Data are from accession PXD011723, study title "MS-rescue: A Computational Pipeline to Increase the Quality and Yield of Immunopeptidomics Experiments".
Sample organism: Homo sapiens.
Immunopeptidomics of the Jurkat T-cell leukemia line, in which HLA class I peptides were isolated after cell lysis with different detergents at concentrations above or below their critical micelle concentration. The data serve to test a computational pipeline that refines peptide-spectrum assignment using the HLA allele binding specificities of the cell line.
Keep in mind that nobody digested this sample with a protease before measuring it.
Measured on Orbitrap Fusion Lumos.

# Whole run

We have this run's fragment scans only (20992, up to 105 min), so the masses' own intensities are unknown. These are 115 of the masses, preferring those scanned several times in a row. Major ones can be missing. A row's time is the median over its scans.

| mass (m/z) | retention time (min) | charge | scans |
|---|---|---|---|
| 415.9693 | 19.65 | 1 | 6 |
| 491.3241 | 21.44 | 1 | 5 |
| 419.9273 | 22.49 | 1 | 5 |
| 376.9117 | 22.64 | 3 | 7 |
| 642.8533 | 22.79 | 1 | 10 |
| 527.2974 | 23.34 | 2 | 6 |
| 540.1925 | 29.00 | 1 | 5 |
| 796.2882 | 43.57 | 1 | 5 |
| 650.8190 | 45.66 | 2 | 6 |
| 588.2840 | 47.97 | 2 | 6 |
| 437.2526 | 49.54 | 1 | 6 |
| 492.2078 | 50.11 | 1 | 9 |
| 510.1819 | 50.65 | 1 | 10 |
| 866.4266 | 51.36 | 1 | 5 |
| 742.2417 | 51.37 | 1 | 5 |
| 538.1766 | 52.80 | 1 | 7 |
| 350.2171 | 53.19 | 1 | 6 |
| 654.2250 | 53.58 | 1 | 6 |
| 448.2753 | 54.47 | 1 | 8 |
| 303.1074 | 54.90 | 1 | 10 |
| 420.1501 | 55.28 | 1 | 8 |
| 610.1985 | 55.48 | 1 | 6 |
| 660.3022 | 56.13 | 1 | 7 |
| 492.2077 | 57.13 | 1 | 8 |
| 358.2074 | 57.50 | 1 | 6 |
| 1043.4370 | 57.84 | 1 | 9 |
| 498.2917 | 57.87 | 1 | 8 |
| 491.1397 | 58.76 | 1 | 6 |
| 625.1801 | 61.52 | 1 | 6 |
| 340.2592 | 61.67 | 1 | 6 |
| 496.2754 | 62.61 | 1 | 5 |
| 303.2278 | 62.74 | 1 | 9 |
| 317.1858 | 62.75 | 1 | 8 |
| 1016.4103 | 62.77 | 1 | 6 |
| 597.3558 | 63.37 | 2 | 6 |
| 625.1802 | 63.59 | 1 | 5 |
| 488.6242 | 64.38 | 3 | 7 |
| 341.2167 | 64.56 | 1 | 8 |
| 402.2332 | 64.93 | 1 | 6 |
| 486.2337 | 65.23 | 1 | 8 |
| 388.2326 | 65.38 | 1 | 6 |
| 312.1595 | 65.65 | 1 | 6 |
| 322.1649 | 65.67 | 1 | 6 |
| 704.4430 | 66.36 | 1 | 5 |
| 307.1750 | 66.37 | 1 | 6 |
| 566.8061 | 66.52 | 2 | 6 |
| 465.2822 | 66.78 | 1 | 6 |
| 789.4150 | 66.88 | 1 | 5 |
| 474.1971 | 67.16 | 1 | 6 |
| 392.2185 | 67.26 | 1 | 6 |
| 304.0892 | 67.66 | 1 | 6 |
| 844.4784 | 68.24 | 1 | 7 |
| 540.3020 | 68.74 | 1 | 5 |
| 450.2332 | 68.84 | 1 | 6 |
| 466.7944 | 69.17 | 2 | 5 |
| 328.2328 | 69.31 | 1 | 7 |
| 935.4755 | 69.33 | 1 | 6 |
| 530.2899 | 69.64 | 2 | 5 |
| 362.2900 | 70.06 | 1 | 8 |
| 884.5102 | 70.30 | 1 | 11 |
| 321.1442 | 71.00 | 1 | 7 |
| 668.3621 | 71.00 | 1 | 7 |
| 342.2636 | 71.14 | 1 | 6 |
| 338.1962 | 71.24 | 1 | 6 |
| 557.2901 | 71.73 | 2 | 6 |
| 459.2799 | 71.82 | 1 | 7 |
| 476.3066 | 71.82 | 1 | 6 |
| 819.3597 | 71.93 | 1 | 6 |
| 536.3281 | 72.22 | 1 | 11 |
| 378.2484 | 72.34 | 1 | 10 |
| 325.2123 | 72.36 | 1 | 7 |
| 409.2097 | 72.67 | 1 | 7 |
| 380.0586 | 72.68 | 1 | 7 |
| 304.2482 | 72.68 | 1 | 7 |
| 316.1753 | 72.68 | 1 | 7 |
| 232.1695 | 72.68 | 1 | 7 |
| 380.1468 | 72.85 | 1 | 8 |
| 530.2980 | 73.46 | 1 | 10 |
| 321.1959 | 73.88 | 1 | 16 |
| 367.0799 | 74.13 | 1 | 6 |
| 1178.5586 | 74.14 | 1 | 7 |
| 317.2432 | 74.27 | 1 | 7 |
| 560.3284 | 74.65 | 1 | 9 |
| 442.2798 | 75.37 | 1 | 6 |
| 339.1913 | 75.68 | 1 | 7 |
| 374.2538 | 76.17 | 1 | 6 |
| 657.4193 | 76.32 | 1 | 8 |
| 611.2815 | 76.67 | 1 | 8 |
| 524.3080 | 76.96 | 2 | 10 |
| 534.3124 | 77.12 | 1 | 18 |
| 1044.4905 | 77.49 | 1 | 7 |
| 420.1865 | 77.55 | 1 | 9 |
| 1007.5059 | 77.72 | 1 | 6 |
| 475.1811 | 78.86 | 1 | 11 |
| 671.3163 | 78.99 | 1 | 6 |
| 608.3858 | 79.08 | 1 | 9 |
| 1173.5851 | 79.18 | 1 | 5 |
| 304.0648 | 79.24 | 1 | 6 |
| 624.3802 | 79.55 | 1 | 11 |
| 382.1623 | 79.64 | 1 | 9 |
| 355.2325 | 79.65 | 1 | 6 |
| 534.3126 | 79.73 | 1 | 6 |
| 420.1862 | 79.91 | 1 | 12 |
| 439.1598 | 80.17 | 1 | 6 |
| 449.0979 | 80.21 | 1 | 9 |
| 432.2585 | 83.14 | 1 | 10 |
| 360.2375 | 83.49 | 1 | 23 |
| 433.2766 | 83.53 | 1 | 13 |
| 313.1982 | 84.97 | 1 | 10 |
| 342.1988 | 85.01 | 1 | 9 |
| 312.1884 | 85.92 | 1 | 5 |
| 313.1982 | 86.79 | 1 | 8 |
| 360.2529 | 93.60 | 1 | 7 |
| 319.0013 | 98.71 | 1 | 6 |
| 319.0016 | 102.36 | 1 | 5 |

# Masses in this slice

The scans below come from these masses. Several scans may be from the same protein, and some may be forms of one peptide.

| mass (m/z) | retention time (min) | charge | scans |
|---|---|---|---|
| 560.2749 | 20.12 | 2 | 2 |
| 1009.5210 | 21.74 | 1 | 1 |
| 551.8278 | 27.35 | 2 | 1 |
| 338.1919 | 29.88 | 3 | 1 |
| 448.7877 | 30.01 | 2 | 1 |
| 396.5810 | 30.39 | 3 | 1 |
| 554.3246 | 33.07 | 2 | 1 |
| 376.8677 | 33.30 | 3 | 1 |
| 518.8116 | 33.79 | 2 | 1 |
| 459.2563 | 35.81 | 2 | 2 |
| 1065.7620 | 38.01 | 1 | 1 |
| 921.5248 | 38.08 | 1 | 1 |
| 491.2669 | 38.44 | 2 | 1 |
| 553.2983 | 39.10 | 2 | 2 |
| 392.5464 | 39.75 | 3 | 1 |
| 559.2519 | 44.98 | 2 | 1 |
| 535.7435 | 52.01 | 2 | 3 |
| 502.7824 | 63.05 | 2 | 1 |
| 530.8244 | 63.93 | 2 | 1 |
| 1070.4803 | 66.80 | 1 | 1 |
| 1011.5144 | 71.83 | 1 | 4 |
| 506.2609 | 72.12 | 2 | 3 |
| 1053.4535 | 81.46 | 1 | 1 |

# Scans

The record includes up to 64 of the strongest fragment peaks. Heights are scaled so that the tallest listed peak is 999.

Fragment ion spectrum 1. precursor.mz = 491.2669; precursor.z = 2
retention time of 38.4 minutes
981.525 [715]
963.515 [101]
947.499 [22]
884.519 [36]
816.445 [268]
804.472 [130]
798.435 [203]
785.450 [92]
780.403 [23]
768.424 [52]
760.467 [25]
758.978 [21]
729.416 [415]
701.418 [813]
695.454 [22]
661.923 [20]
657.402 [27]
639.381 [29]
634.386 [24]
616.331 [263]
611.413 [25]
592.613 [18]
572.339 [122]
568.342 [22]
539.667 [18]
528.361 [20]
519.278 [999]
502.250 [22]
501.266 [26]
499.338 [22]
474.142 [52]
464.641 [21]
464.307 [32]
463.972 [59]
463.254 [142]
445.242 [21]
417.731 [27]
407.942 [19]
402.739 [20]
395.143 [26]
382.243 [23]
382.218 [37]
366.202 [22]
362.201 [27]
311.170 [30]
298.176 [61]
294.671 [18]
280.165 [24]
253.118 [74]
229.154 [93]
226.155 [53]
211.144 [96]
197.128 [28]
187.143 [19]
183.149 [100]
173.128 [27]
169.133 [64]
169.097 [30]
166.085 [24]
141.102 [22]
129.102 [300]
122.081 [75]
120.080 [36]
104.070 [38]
Sequence: RPGAHPLSF
Confidence: near certain
Protein: E3 ubiquitin-protein ligase UHRF2 (UHRF2, Q96PU4)
Ions assigned: 166.085 (y1); 253.118 (y2); 366.202 (y3); 463.254 (y4); 382.218 (b4); 519.278 (b5); 616.331 (b6); 729.416 (b7); 816.445 (b8); 445.242 (y4-H2O); 501.266 (b5-H2O); 502.250 (b5-NH3); 798.435 (b8-H2O); 701.418 (a7); 981.525 (p); 183.149 (PL-CO internal); 211.144 (PL internal); 280.165 (PLS-H2O internal); 298.176 (PLS internal); 120.080 (immonium F)

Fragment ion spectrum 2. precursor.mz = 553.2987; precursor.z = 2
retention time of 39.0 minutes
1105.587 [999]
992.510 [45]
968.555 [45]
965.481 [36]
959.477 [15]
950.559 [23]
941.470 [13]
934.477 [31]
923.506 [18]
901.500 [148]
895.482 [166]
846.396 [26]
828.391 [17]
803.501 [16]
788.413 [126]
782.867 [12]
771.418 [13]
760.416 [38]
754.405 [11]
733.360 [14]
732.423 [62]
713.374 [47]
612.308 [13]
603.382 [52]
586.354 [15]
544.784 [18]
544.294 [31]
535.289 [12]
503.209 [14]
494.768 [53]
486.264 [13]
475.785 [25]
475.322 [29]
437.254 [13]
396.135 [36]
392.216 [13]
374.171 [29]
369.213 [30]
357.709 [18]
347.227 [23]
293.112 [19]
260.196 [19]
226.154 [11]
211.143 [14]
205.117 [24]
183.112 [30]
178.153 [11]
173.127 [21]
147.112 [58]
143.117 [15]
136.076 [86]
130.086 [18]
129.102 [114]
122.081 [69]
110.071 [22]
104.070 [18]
Sequence: [Gln->pyro-Glu]-QVYEQKSLK
Confidence: near certain
Protein: Transcription initiation factor IIB (GTF2B, Q00403)
Ions assigned: 147.112 (y1); 260.196 (y2); 347.227 (y3); 475.322 (y4); 603.382 (y5); 732.423 (y6); 895.482 (y7); 374.171 (b3); 503.209 (b4); 846.396 (b7); 959.477 (b8); 129.102 (y1-H2O); 130.086 (y1-NH3); 586.354 (y5-NH3); 357.709 (y6-H2O^2); 828.391 (b7-H2O); 941.470 (b8-H2O); 183.112 (a2); 544.294 (p-H2O^2); 544.784 (p-NH3^2); 1105.587 (p); 136.076 (immonium Y)

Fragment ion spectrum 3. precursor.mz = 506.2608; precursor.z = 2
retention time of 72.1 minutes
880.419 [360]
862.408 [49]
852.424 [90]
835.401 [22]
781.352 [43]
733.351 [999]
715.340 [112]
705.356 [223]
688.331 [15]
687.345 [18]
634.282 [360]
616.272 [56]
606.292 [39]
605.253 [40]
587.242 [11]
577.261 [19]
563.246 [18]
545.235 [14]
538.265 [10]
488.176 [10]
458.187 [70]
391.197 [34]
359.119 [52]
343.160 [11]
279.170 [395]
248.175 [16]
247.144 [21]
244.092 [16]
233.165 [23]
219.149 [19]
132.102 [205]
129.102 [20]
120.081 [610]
Sequence: KFDDGAVFL
Confidence: near certain
Protein: Protein phosphatase 1 regulatory subunit 12A (PPP1R12A, O14974)
Ions assigned: 132.102 (y1); 279.170 (y2); 391.197 (b3); 563.246 (b5); 634.282 (b6); 733.351 (b7); 880.419 (b8); 545.235 (b5-H2O); 616.272 (b6-H2O); 715.340 (b7-H2O); 862.408 (b8-H2O); 248.175 (a2); 705.356 (a7); 852.424 (a8); 219.149 (VF-CO internal); 244.092 (DGA internal); 247.144 (VF internal); 343.160 (DGAV internal); 359.119 (DDGA internal); 120.081 (immonium F)

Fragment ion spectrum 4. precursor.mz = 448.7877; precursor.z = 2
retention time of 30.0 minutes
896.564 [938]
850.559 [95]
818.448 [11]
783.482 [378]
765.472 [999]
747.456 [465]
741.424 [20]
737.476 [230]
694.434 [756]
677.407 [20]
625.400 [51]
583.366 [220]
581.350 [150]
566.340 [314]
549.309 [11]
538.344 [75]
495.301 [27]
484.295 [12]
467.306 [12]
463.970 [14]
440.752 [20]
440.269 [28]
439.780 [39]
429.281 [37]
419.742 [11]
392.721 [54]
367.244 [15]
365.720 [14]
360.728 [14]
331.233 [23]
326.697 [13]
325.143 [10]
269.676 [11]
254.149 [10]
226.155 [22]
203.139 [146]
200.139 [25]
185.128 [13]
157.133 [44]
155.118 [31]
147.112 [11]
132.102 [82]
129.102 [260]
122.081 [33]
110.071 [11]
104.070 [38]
Sequence: LPRGAAKAI
Confidence: near certain
Protein: UDP-galactose translocator (SLC35A2, P78381)
Ions assigned: 132.102 (y1); 203.139 (y2); 331.233 (y3); 783.482 (y8); 367.244 (b3); 495.301 (b5); 566.340 (b6); 694.434 (b7); 765.472 (b8); 185.128 (y2-H2O); 549.309 (b6-NH3); 677.407 (b7-NH3); 747.456 (b8-H2O); 467.306 (a5); 538.344 (a6); 737.476 (a8); 439.780 (p-H2O^2); 440.269 (p-NH3^2); 896.564 (p); 200.139 (AK internal); 581.350 (PRGAAK internal)

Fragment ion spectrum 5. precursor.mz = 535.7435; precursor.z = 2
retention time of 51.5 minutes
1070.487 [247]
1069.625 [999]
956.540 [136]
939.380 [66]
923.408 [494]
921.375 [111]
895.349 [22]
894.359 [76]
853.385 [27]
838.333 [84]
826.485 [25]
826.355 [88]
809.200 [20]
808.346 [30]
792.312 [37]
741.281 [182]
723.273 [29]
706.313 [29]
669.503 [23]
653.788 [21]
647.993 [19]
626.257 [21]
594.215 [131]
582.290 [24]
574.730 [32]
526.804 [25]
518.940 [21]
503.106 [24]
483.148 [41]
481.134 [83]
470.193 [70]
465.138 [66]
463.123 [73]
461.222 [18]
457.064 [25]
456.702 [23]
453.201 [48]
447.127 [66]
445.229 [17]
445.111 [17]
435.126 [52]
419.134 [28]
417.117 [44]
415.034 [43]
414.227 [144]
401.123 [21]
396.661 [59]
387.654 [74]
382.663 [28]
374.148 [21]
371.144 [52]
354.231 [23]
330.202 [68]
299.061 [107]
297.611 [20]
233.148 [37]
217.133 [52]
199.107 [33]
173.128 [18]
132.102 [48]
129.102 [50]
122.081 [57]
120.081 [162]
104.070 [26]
Sequence: FPEDHDPTI
Confidence: near certain
Protein: GTP-binding protein Rit1 (RIT1, Q92963)
Ions assigned: 132.102 (y1); 233.148 (y2); 330.202 (y3); 445.229 (y4); 582.290 (y5); 826.355 (y7); 923.408 (y8); 626.257 (b5); 741.281 (b6); 371.144 (b6^2); 838.333 (b7); 939.380 (b8); 470.193 (b8^2); 808.346 (y7-H2O); 453.201 (y8-H2O^2); 723.273 (b6-H2O); 921.375 (b8-H2O); 217.133 (a2); 594.215 (PEDHD internal); 120.081 (immonium F)

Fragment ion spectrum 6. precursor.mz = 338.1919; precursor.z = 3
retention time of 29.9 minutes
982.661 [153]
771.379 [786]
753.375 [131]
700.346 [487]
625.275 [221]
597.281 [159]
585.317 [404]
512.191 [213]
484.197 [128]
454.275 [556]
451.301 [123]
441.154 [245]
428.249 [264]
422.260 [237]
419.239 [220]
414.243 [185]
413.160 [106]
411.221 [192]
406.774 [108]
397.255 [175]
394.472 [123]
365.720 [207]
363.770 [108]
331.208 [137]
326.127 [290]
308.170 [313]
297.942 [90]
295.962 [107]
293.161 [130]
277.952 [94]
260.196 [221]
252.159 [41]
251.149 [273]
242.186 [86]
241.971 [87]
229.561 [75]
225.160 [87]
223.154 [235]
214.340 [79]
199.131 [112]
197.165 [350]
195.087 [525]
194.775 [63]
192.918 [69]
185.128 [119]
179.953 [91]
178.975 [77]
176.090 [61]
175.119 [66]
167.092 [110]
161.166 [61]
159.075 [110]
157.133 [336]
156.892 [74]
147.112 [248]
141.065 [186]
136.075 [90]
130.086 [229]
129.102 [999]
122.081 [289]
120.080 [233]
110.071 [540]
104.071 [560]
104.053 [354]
Sequence: KIADMGHLK
Confidence: near certain
Protein: Proliferating cell nuclear antigen (PCNA, P12004)
Ions assigned: 147.112 (y1); 260.196 (y2); 397.255 (y3); 199.131 (y3^2); 454.275 (y4); 585.317 (y5); 293.161 (y5^2); 700.346 (y6); 771.379 (y7); 242.186 (b2); 428.249 (b4); 753.375 (b7); 129.102 (y1-H2O); 130.086 (y1-NH3); 225.160 (b2-NH3); 411.221 (b4-NH3); 308.170 (GHL internal); 326.127 (MGH internal); 441.154 (DMGH internal); 104.053 (immonium M); 110.071 (immonium H)

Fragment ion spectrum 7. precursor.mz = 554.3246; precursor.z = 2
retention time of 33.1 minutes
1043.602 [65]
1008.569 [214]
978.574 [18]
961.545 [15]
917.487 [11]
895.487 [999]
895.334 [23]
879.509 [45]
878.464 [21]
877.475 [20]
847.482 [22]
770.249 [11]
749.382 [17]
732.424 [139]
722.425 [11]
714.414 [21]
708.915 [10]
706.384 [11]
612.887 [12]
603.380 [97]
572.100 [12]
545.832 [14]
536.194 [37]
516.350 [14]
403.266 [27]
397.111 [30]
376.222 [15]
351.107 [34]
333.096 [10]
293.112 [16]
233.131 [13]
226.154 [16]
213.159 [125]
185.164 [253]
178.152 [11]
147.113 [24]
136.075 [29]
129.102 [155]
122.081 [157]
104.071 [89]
Sequence: VIYESIKQK
Confidence: near certain
Protein: Solute carrier family 25 member 36 (SLC25A36, Q96CQ1)
Ions assigned: 147.113 (y1); 403.266 (y3); 516.350 (y4); 603.380 (y5); 732.424 (y6); 895.487 (y7); 1008.569 (y8); 213.159 (b2); 376.222 (b3); 129.102 (y1-H2O); 714.414 (y6-H2O); 877.475 (y7-H2O); 878.464 (y7-NH3); 185.164 (a2); 293.112 (YE internal); 136.075 (immonium Y)

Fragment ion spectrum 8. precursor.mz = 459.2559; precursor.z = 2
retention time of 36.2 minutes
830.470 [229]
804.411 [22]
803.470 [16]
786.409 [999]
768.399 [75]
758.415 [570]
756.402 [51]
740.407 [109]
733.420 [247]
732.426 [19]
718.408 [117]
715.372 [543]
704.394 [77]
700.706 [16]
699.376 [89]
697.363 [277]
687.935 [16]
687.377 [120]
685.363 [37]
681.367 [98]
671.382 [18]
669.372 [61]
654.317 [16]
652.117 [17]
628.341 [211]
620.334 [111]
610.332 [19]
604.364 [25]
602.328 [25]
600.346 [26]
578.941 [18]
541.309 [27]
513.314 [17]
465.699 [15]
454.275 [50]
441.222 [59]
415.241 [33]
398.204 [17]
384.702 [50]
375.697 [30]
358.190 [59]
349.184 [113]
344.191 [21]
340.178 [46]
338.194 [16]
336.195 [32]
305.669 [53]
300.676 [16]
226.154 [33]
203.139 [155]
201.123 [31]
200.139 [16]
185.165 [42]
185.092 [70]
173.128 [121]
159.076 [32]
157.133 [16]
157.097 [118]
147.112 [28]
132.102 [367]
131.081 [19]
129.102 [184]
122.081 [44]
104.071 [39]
Sequence: SPLRSSSAL
Confidence: near certain
Protein: Zinc finger protein 445 (ZNF445, P59923)
Ions assigned: 132.102 (y1); 203.139 (y2); 620.334 (y6); 733.420 (y7); 830.470 (y8); 185.092 (b2); 454.275 (b4); 541.309 (b5); 628.341 (b6); 715.372 (b7); 358.190 (b7^2); 786.409 (b8); 602.328 (y6-H2O); 610.332 (b6-H2O); 305.669 (b6-H2O^2); 697.363 (b7-H2O); 349.184 (b7-H2O^2); 768.399 (b8-H2O); 384.702 (b8-H2O^2); 157.097 (a2); 513.314 (a5); 600.346 (a6); 687.377 (a7); 758.415 (a8); 131.081 (SA-CO internal); 159.076 (SA internal)

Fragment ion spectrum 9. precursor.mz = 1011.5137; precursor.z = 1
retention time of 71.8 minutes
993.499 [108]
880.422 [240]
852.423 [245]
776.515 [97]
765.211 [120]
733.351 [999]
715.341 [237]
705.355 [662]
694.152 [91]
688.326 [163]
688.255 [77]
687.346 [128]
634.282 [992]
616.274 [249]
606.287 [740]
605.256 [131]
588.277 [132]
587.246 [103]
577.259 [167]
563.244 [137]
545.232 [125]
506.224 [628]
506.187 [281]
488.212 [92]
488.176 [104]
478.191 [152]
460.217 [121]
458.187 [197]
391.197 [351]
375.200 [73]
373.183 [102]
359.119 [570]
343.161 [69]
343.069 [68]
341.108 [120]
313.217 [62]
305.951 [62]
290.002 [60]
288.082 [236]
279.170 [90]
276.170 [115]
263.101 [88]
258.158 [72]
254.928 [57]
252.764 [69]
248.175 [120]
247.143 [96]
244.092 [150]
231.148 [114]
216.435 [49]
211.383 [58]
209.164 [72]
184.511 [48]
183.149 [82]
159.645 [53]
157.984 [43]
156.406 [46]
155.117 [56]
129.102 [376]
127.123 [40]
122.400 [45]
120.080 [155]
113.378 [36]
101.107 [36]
The same neutral mass as scan 3, at another charge and at about the same time. Recurring here: scan 3's b3, b5, b6, b7, b8 and y2.
Sequence: KFDDGAVFL
Confidence: near certain
Protein: Protein phosphatase 1 regulatory subunit 12A (PPP1R12A, O14974)
Ions assigned: 279.170 (y2); 276.170 (b2); 391.197 (b3); 506.224 (b4); 563.244 (b5); 634.282 (b6); 733.351 (b7); 880.422 (b8); 488.212 (b4-H2O); 545.232 (b5-H2O); 616.274 (b6-H2O); 715.341 (b7-H2O); 101.107 (a1); 248.175 (a2); 606.287 (a6); 705.355 (a7); 852.423 (a8); 993.499 (p-H2O); 244.092 (DGA internal); 247.143 (VF internal); 263.101 (FD internal); 288.082 (DDG internal); 343.161 (DGAV internal); 359.119 (DDGA internal); 375.200 (GAVF internal); 120.080 (immonium F)

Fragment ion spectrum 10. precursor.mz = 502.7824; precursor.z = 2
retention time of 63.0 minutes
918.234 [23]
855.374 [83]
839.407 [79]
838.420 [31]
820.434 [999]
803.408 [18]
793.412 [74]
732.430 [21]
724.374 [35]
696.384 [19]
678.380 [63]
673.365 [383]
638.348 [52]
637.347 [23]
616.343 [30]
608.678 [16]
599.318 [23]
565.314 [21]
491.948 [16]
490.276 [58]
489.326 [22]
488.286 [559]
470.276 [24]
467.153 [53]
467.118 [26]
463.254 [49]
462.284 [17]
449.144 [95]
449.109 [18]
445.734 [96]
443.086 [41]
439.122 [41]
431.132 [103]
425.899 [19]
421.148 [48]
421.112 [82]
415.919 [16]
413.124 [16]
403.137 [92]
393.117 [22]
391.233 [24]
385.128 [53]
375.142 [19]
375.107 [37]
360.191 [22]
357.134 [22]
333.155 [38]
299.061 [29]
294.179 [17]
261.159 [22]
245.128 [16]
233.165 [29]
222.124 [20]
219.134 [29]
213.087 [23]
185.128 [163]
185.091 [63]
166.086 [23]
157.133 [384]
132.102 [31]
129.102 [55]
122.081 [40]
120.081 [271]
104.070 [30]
Sequence: ALFGQPPFK
Confidence: near certain
Protein: Isoleucine--tRNA ligase, cytoplasmic (IARS1, P41252)
Ions assigned: 294.179 (y2); 391.233 (y3); 488.286 (y4); 616.343 (y5); 673.365 (y6); 820.434 (y7); 185.128 (b2); 129.102 (y1-H2O); 470.276 (y4-H2O); 599.318 (y5-NH3); 803.408 (y7-NH3); 157.133 (a2); 233.165 (LF-CO internal); 245.128 (PF internal); 261.159 (LF internal); 333.155 (FGQ internal); 120.081 (immonium F)

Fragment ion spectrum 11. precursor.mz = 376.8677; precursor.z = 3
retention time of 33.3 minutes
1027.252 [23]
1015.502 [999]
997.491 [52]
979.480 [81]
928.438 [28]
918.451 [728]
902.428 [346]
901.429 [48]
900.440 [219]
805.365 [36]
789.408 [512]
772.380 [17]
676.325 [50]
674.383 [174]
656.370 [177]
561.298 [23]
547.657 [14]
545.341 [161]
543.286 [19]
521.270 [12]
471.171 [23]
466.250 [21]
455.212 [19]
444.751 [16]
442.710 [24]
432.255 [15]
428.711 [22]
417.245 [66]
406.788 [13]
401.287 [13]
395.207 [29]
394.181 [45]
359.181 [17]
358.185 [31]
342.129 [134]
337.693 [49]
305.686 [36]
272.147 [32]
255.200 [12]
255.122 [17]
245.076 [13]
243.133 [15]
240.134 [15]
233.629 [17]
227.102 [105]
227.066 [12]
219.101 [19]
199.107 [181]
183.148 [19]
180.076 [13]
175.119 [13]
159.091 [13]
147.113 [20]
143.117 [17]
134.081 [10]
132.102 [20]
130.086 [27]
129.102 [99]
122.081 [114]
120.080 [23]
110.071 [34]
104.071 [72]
Sequence: LPEDEKREL
Confidence: near certain
Protein: Adenosine deaminase (ADA, P00813)
Ions assigned: 132.102 (y1); 417.245 (y3); 545.341 (y4); 674.383 (y5); 337.693 (y5^2); 789.408 (y6); 395.207 (y6^2); 918.451 (y7); 1015.502 (y8); 455.212 (b4); 997.491 (b8); 243.133 (y2-H2O); 656.370 (y5-H2O); 772.380 (y6-NH3); 900.440 (y7-H2O); 901.429 (y7-NH3); 979.480 (b8-H2O); 183.148 (a2); 199.107 (PE-CO internal); 227.066 (ED-H2O internal); 227.102 (PE internal); 245.076 (ED internal); 342.129 (PED internal); 471.171 (PEDE internal); 543.286 (EKRE internal)

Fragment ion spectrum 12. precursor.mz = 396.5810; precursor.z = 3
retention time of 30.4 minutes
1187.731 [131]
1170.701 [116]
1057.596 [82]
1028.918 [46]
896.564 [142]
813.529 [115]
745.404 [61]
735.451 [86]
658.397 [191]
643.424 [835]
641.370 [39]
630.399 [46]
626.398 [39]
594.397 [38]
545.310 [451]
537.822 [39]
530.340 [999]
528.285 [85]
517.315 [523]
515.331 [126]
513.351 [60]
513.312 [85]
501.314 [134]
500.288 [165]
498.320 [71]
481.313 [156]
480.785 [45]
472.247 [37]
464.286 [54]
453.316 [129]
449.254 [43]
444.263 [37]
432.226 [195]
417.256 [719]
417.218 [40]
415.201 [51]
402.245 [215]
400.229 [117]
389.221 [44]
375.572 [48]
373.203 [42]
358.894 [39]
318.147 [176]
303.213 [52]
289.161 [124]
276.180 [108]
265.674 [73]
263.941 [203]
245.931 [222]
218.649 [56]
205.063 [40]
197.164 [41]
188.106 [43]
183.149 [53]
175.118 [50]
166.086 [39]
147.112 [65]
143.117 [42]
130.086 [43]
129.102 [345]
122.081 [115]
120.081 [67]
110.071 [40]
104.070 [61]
Sequence: KVM[Oxidation]GILINRK
Confidence: near certain
Protein: Serine/threonine-protein phosphatase 6 regulatory subunit 1 (PPP6R1, Q9UPN7)
Ions assigned: 147.112 (y1); 303.213 (y2); 417.256 (y3); 530.340 (y4); 265.674 (y4^2); 643.424 (y5); 813.529 (y7); 480.785 (y8^2); 188.106 (b3^2); 432.226 (b4); 545.310 (b5); 658.397 (b6); 129.102 (y1-H2O); 130.086 (y1-NH3); 400.229 (y3-NH3); 513.312 (y4-NH3); 626.398 (y5-NH3); 896.564 (y8-CH4SO); 415.201 (b4-NH3); 481.313 (b5-CH4SO); 528.285 (b5-NH3); 594.397 (b6-CH4SO); 641.370 (b6-NH3); 517.315 (a5); 630.399 (a6); 1187.731 (p); 205.063 (M[Oxidation]G internal); 318.147 (M[Oxidation]GI internal); 417.218 (VM[Oxidation]GI internal)

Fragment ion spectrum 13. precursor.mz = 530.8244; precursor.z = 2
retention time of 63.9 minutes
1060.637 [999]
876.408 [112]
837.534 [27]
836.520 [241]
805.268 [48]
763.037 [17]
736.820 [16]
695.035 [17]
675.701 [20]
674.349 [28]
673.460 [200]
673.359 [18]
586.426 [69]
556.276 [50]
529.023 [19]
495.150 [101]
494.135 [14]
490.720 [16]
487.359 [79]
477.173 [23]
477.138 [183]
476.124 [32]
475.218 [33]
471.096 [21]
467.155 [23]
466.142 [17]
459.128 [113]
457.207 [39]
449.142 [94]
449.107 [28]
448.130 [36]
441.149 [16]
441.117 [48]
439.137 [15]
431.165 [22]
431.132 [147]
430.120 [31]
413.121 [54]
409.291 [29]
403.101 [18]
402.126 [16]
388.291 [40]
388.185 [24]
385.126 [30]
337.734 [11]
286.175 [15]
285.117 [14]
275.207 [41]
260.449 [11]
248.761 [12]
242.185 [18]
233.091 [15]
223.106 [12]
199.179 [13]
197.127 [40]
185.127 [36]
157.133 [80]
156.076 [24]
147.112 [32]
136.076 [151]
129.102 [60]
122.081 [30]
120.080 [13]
Sequence: [Gln->pyro-Glu]-QIYSVVLKK
Confidence: near certain
Protein: Interferon-induced GTP-binding protein Mx2 (MX2, P20592)
Ions assigned: 147.112 (y1); 275.207 (y2); 388.291 (y3); 487.359 (y4); 586.426 (y5); 673.460 (y6); 836.520 (y7); 388.185 (b3); 475.218 (b4); 673.359 (b6); 129.102 (y1-H2O); 457.207 (b4-H2O); 556.276 (b5-H2O); 197.127 (a2); 1060.637 (p); 286.175 (SVV internal); 136.076 (immonium Y)

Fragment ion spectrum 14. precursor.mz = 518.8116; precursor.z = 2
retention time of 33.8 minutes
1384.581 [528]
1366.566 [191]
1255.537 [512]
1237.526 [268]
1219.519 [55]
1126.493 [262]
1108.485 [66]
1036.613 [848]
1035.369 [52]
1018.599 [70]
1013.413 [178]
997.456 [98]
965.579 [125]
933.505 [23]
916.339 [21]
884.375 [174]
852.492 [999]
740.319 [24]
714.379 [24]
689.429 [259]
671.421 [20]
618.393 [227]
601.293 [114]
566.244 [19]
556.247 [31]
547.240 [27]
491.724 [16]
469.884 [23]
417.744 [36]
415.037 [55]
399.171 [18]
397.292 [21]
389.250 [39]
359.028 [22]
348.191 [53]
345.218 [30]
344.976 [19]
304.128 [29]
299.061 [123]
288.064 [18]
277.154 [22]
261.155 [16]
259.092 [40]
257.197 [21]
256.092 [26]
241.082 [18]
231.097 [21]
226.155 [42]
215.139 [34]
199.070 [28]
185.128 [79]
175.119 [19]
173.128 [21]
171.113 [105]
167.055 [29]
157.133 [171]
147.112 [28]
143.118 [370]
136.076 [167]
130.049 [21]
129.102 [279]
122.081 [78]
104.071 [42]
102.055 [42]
Sequence: ALYATKTLR
Confidence: near certain
Protein: Serine/threonine-protein kinase LATS1 (LATS1, O95835)
Ions assigned: 175.119 (y1); 389.250 (y3); 618.393 (y5); 689.429 (y6); 345.218 (y6^2); 852.492 (y7); 965.579 (y8); 185.128 (b2); 348.191 (b3); 671.421 (y6-H2O); 417.744 (y7-H2O^2); 157.133 (a2); 1036.613 (p); 136.076 (immonium Y)

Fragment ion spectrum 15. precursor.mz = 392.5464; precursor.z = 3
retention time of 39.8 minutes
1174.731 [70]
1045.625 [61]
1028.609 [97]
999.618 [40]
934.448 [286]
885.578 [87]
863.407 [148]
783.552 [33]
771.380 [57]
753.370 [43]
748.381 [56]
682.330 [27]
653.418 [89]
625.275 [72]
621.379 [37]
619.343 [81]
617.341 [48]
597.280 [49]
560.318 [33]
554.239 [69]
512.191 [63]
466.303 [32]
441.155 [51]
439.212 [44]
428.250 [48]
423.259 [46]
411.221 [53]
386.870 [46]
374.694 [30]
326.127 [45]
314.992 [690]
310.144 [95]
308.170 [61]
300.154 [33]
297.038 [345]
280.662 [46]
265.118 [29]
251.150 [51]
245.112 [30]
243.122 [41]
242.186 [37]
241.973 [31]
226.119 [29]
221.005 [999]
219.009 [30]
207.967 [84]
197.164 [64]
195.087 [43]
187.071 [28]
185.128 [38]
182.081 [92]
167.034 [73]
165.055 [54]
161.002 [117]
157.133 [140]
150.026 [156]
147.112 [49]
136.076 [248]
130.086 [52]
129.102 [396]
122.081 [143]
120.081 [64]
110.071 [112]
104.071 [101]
Relative to scan 6, the neutral mass is about 163.06 Da heavier. The peaks in common include that scan's b2, b4 and b7. Moved by the same mass, divided by the ion's charge: that scan's y2 to 423.259 (y3 here), y3 to 560.318 (y4 here), y3^2 to 280.662 (y4^2 here), y4 to 617.341 (y5 here), y5 to 748.381 (y6 here).
Sequence: KIADMGHLKY
Confidence: near certain
Protein: Proliferating cell nuclear antigen (PCNA, P12004)
Ions assigned: 182.081 (y1); 423.259 (y3); 560.318 (y4); 280.662 (y4^2); 617.341 (y5); 748.381 (y6); 374.694 (y6^2); 863.407 (y7); 934.448 (y8); 242.186 (b2); 428.250 (b4); 753.370 (b7); 411.221 (b4-NH3); 386.870 (p-NH3^3); 300.154 (IAD internal); 308.170 (GHL internal); 326.127 (MGH internal); 439.212 (MGHL internal); 441.155 (DMGH internal); 110.071 (immonium H); 136.076 (immonium Y)

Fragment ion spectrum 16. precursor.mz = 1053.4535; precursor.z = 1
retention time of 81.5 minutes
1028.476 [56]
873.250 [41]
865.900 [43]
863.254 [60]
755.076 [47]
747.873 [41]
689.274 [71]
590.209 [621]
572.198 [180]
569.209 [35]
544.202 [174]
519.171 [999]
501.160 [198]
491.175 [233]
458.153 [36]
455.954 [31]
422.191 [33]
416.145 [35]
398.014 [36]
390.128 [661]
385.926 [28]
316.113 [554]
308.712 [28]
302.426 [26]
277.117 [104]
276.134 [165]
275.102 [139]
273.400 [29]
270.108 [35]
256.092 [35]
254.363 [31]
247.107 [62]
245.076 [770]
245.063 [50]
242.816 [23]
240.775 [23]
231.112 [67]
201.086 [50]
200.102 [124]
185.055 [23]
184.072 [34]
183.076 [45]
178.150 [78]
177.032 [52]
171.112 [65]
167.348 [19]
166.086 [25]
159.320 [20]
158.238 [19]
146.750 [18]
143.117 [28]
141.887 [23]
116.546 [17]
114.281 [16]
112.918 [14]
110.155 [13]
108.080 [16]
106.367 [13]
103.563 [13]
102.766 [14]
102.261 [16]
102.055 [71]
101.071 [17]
Sequence: [Gln->pyro-Glu]-QYDEAVAQF
Confidence: near certain
Protein: Nuclear autoantigenic sperm protein (NASP, P49321)
Ions assigned: 166.086 (y1); 275.102 (b2); 390.128 (b3); 519.171 (b4); 590.209 (b5); 689.274 (b6); 276.134 (y2-H2O); 501.160 (b4-H2O); 572.198 (b5-H2O); 247.107 (a2); 491.175 (a4); 143.117 (AV-CO internal); 171.112 (AV internal); 183.076 (EA-H2O internal); 200.102 (AQ internal); 201.086 (EA internal); 245.076 (DE internal); 316.113 (DEA internal); 101.071 (immonium Q); 102.055 (immonium E)

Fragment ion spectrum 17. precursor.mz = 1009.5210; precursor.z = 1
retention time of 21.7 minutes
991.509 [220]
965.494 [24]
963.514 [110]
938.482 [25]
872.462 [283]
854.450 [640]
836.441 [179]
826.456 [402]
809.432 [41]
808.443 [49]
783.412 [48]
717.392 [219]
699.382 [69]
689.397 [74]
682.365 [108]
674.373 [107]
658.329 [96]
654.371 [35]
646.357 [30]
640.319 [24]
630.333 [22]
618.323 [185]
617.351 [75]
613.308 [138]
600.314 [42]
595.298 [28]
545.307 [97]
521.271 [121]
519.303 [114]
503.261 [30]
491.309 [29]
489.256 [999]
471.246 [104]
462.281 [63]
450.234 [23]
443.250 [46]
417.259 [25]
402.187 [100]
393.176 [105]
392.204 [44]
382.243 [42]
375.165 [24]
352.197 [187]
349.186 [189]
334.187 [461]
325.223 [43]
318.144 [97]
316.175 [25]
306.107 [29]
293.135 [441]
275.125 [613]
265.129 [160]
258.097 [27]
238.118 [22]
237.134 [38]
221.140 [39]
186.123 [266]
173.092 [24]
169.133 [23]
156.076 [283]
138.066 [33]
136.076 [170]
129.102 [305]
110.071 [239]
Sequence: ATYGKPVHH
Confidence: near certain
Protein: Large ribosomal subunit protein eL15 (RPL15, P61313)
Ions assigned: 156.076 (y1); 293.135 (y2); 392.204 (y3); 489.256 (y4); 617.351 (y5); 674.373 (y6); 938.482 (y8); 173.092 (b2); 393.176 (b4); 521.271 (b5); 618.323 (b6); 717.392 (b7); 854.450 (b8); 138.066 (y1-H2O); 275.125 (y2-H2O); 471.246 (y4-H2O); 375.165 (b4-H2O); 503.261 (b5-H2O); 600.314 (b6-H2O); 699.382 (b7-H2O); 836.441 (b8-H2O); 689.397 (a7); 826.456 (a8); 991.509 (p-H2O); 186.123 (GK internal); 237.134 (VH internal); 325.223 (KPV internal); 334.187 (PVH internal); 349.186 (YGK internal); 382.243 (GKPV internal); 450.234 (TYGK internal); 462.281 (KPVH internal); 110.071 (immonium H); 136.076 (immonium Y)

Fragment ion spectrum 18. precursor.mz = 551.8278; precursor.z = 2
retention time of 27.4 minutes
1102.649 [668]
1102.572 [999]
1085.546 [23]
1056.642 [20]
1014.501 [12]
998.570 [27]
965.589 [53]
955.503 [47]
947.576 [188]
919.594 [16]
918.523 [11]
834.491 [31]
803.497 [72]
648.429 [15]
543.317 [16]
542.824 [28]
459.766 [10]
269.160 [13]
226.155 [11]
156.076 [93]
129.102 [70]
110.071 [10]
Sequence: ALDKRHLLH
Confidence: near certain
Protein: Amyloid protein-binding protein 2 (APPBP2, Q92624)
Ions assigned: 156.076 (y1); 269.160 (y2); 803.497 (y6); 918.523 (y7); 459.766 (y7^2); 834.491 (b7); 947.576 (b8); 542.824 (p-H2O^2); 543.317 (p-NH3^2); 1102.649 (p); 110.071 (immonium H)

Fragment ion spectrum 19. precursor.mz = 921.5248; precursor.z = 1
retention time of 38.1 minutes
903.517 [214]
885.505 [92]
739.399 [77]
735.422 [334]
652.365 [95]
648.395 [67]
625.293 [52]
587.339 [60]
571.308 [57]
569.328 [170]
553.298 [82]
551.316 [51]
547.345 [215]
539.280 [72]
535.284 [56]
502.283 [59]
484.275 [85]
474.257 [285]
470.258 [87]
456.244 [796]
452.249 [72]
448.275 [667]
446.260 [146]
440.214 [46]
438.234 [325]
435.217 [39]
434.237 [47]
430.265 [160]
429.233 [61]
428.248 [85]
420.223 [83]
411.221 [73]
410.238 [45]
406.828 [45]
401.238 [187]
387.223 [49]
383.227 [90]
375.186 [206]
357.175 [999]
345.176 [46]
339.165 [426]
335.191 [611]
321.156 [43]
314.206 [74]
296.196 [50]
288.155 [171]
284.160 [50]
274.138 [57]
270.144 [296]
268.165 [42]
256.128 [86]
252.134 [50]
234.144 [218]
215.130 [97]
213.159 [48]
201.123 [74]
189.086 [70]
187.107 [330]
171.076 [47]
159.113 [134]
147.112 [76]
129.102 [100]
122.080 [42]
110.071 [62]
Sequence: SVSTVLTSK
Confidence: near certain
Protein: Hemoglobin subunit alpha (HBA1, P69905) (or a close relative)
Ions assigned: 147.112 (y1); 234.144 (y2); 335.191 (y3); 448.275 (y4); 547.345 (y5); 648.395 (y6); 735.422 (y7); 187.107 (b2); 274.138 (b3); 375.186 (b4); 474.257 (b5); 587.339 (b6); 129.102 (y1-H2O); 430.265 (y4-H2O); 357.175 (b4-H2O); 456.244 (b5-H2O); 569.328 (b6-H2O); 159.113 (a2); 446.260 (a5); 903.517 (p-H2O); 171.076 (ST-H2O internal); 189.086 (ST internal); 201.123 (TV internal); 213.159 (VL internal); 270.144 (VST-H2O internal); 288.155 (VST internal); 296.196 (TVL-H2O internal); 314.206 (TVL internal); 387.223 (VSTV internal); 401.238 (STVL internal)

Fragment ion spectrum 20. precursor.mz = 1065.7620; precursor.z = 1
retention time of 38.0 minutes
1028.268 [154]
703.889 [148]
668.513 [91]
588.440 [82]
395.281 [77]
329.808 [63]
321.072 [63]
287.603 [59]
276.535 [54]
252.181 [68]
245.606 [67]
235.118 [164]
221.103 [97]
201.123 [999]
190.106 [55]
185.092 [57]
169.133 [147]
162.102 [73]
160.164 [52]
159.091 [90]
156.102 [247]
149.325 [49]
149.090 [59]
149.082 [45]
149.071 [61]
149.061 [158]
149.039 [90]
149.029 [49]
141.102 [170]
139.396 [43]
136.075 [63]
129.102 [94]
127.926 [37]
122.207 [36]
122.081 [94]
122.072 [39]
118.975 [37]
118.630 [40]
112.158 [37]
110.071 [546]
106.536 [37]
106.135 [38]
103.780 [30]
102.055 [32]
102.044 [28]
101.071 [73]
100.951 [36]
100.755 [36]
Sequence: KRPKALKLL-[Amidated]
Confidence: toss-up
Protein: Transient receptor potential cation channel subfamily M member 1 (TRPM1, Q7Z4N2) (or a close relative), if the peptide is right
Ions assigned: none made

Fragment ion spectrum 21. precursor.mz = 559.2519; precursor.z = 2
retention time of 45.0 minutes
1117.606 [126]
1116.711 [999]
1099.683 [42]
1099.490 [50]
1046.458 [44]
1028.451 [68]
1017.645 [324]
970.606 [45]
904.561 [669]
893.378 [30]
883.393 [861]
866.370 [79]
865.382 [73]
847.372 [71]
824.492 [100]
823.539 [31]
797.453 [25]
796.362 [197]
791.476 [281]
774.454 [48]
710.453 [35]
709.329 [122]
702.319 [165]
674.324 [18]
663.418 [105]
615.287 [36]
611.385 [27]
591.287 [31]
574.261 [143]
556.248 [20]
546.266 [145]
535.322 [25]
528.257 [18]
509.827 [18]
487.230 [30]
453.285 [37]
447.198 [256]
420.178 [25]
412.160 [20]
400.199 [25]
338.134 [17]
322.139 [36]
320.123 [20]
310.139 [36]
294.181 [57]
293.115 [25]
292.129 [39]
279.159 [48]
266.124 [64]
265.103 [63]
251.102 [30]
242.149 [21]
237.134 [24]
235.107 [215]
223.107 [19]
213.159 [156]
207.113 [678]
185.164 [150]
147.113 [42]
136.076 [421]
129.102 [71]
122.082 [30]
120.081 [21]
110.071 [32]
Sequence: AYSSYVHQY
Confidence: near certain
Protein: Amyloid protein-binding protein 2 (APPBP2, Q92624)
Ions assigned: 310.139 (y2); 447.198 (y3); 546.266 (y4); 709.329 (y5); 796.362 (y6); 883.393 (y7); 1046.458 (y8); 235.107 (b2); 322.139 (b3); 292.129 (y2-H2O); 293.115 (y2-NH3); 528.257 (y4-H2O); 865.382 (y7-H2O); 866.370 (y7-NH3); 1028.451 (y8-H2O); 207.113 (a2); 223.107 (YS-CO internal); 237.134 (VH internal); 251.102 (YS internal); 266.124 (HQ internal); 320.123 (YSS-H2O internal); 338.134 (YSS internal); 400.199 (YVH internal); 487.230 (SYVH internal); 110.071 (immonium H); 136.076 (immonium Y)
Another precursor seems to contribute: VLIQKQIFK, charge 2, m/z 558.86; its peaks: 147.113 (y1); 213.159 (b2); 294.181 (y2); 535.322 (y4); 663.418 (y5); 710.453 (b6); 791.476 (y6); 823.539 (b7); 904.561 (y7); 970.606 (b8); 1017.645 (y8)

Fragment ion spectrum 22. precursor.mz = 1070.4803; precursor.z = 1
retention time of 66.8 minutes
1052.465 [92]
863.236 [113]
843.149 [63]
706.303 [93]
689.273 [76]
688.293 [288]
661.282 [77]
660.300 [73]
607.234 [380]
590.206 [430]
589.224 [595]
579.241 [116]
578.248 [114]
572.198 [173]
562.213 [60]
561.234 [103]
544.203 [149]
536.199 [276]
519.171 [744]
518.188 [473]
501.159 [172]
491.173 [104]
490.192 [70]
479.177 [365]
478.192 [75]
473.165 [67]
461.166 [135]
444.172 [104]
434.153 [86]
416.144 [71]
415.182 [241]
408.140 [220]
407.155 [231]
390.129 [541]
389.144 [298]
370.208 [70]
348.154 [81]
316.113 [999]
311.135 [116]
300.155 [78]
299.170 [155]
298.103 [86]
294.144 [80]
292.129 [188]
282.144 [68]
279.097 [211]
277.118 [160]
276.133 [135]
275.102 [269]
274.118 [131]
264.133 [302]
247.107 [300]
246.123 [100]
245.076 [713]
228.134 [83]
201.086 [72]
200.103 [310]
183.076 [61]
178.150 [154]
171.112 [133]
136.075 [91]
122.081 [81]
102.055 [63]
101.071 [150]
Relative to scan 16, the neutral mass is about 17.03 Da heavier. Moved by the same mass: scan 16's b2 to 292.129, b3 to 407.155, b4 to 536.199, b5 to 607.234, b6 to 706.303.
Sequence: QYDEAVAQF
Confidence: near certain
Protein: Nuclear autoantigenic sperm protein (NASP, P49321)
Ions assigned: 294.144 (y2); 292.129 (b2); 407.155 (b3); 536.199 (b4); 607.234 (b5); 706.303 (b6); 276.133 (y2-H2O); 518.188 (b4-H2O); 519.171 (b4-NH3); 589.224 (b5-H2O); 590.206 (b5-NH3); 688.293 (b6-H2O); 689.273 (b6-NH3); 101.071 (a1); 264.133 (a2); 579.241 (a5); 1052.465 (p-H2O); 282.144 (EAV-H2O internal); 298.103 (DEA-H2O internal); 299.170 (VAQ internal); 300.155 (EAV internal); 316.113 (DEA internal); 370.208 (AVAQ internal); 390.129 (YDE-H2O internal); 408.140 (YDE internal); 415.182 (DEAV internal); 479.177 (YDEA internal); 102.055 (immonium E); 136.075 (immonium Y)

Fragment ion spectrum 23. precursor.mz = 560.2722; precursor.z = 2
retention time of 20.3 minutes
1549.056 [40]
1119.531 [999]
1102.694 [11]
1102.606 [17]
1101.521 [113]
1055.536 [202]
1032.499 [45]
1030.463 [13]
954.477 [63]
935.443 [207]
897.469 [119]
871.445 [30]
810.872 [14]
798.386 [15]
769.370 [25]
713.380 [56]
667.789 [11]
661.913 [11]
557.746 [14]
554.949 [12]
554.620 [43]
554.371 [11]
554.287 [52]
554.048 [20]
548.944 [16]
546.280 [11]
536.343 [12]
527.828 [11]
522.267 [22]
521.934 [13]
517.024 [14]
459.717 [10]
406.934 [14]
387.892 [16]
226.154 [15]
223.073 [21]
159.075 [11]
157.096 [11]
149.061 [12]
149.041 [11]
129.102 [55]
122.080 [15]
Sequence: SPHRQYKGM[Oxidation]
Confidence: near certain
Protein: Solute carrier family 25 member 32 (SLC25A32, Q9H2D1)
Ions assigned: 223.073 (y2); 798.386 (y6); 935.443 (y7); 1032.499 (y8); 769.370 (b6); 897.469 (b7); 954.477 (b8); 159.075 (y2-CH4SO); 871.445 (y7-CH4SO); 459.717 (y7-NH3^2); 157.096 (a2); 1119.531 (p)

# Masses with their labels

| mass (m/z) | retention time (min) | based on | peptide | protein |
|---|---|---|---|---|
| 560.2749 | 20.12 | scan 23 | SPHRQYKGM[Oxidation] | SLC25A32 |
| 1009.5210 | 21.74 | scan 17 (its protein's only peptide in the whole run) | ATYGKPVHH | RPL15 (rests on one peptide) |
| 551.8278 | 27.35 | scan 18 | ALDKRHLLH | APPBP2 |
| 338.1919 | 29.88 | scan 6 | KIADMGHLK | PCNA |
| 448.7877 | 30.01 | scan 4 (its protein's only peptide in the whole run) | LPRGAAKAI | SLC35A2 (rests on one peptide) |
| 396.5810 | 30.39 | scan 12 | KVM[Oxidation]GILINRK | PPP6R1 |
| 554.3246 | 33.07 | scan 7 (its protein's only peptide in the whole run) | VIYESIKQK | SLC25A36 (rests on one peptide) |
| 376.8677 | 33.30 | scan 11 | LPEDEKREL | ADA |
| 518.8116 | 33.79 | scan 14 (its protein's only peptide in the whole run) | ALYATKTLR | LATS1 (rests on one peptide) |
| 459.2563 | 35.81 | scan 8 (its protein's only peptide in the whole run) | SPLRSSSAL | ZNF445 (rests on one peptide) |
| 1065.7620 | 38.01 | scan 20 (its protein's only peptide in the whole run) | KRPKALKLL-[Amidated] (uncertain) | TRPM1 (or a close relative), if the peptide is right (rests on one peptide) |
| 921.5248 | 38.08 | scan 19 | SVSTVLTSK | HBA1 (or a close relative) |
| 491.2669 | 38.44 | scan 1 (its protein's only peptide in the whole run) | RPGAHPLSF | UHRF2 (rests on one peptide) |
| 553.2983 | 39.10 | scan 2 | [Gln->pyro-Glu]-QVYEQKSLK | GTF2B |
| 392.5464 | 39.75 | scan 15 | KIADMGHLKY | PCNA |
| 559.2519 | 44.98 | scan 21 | AYSSYVHQY | APPBP2 |
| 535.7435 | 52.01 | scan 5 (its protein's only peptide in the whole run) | FPEDHDPTI | RIT1 (rests on one peptide) |
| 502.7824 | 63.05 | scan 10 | ALFGQPPFK | IARS1 |
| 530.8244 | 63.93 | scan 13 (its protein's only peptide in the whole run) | [Gln->pyro-Glu]-QIYSVVLKK | MX2 (rests on one peptide) |
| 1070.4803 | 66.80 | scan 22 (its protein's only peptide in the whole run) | QYDEAVAQF | NASP (rests on one peptide) |
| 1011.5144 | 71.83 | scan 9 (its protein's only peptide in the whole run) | KFDDGAVFL | PPP1R12A (rests on one peptide) |
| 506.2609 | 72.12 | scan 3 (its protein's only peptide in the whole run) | KFDDGAVFL | PPP1R12A (rests on one peptide) |
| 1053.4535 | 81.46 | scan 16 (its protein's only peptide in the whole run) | [Gln->pyro-Glu]-QYDEAVAQF | NASP (rests on one peptide) |

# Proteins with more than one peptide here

- Scans 6 and 15: 2 peptides of Proliferating cell nuclear antigen (PCNA, P12004). These scans cover residues 240-249 of its 261 residues.
- Scans 18 and 21: 2 peptides of Amyloid protein-binding protein 2 (APPBP2, Q92624). These scans cover residues 72-80 and 337-345 of its 585 residues.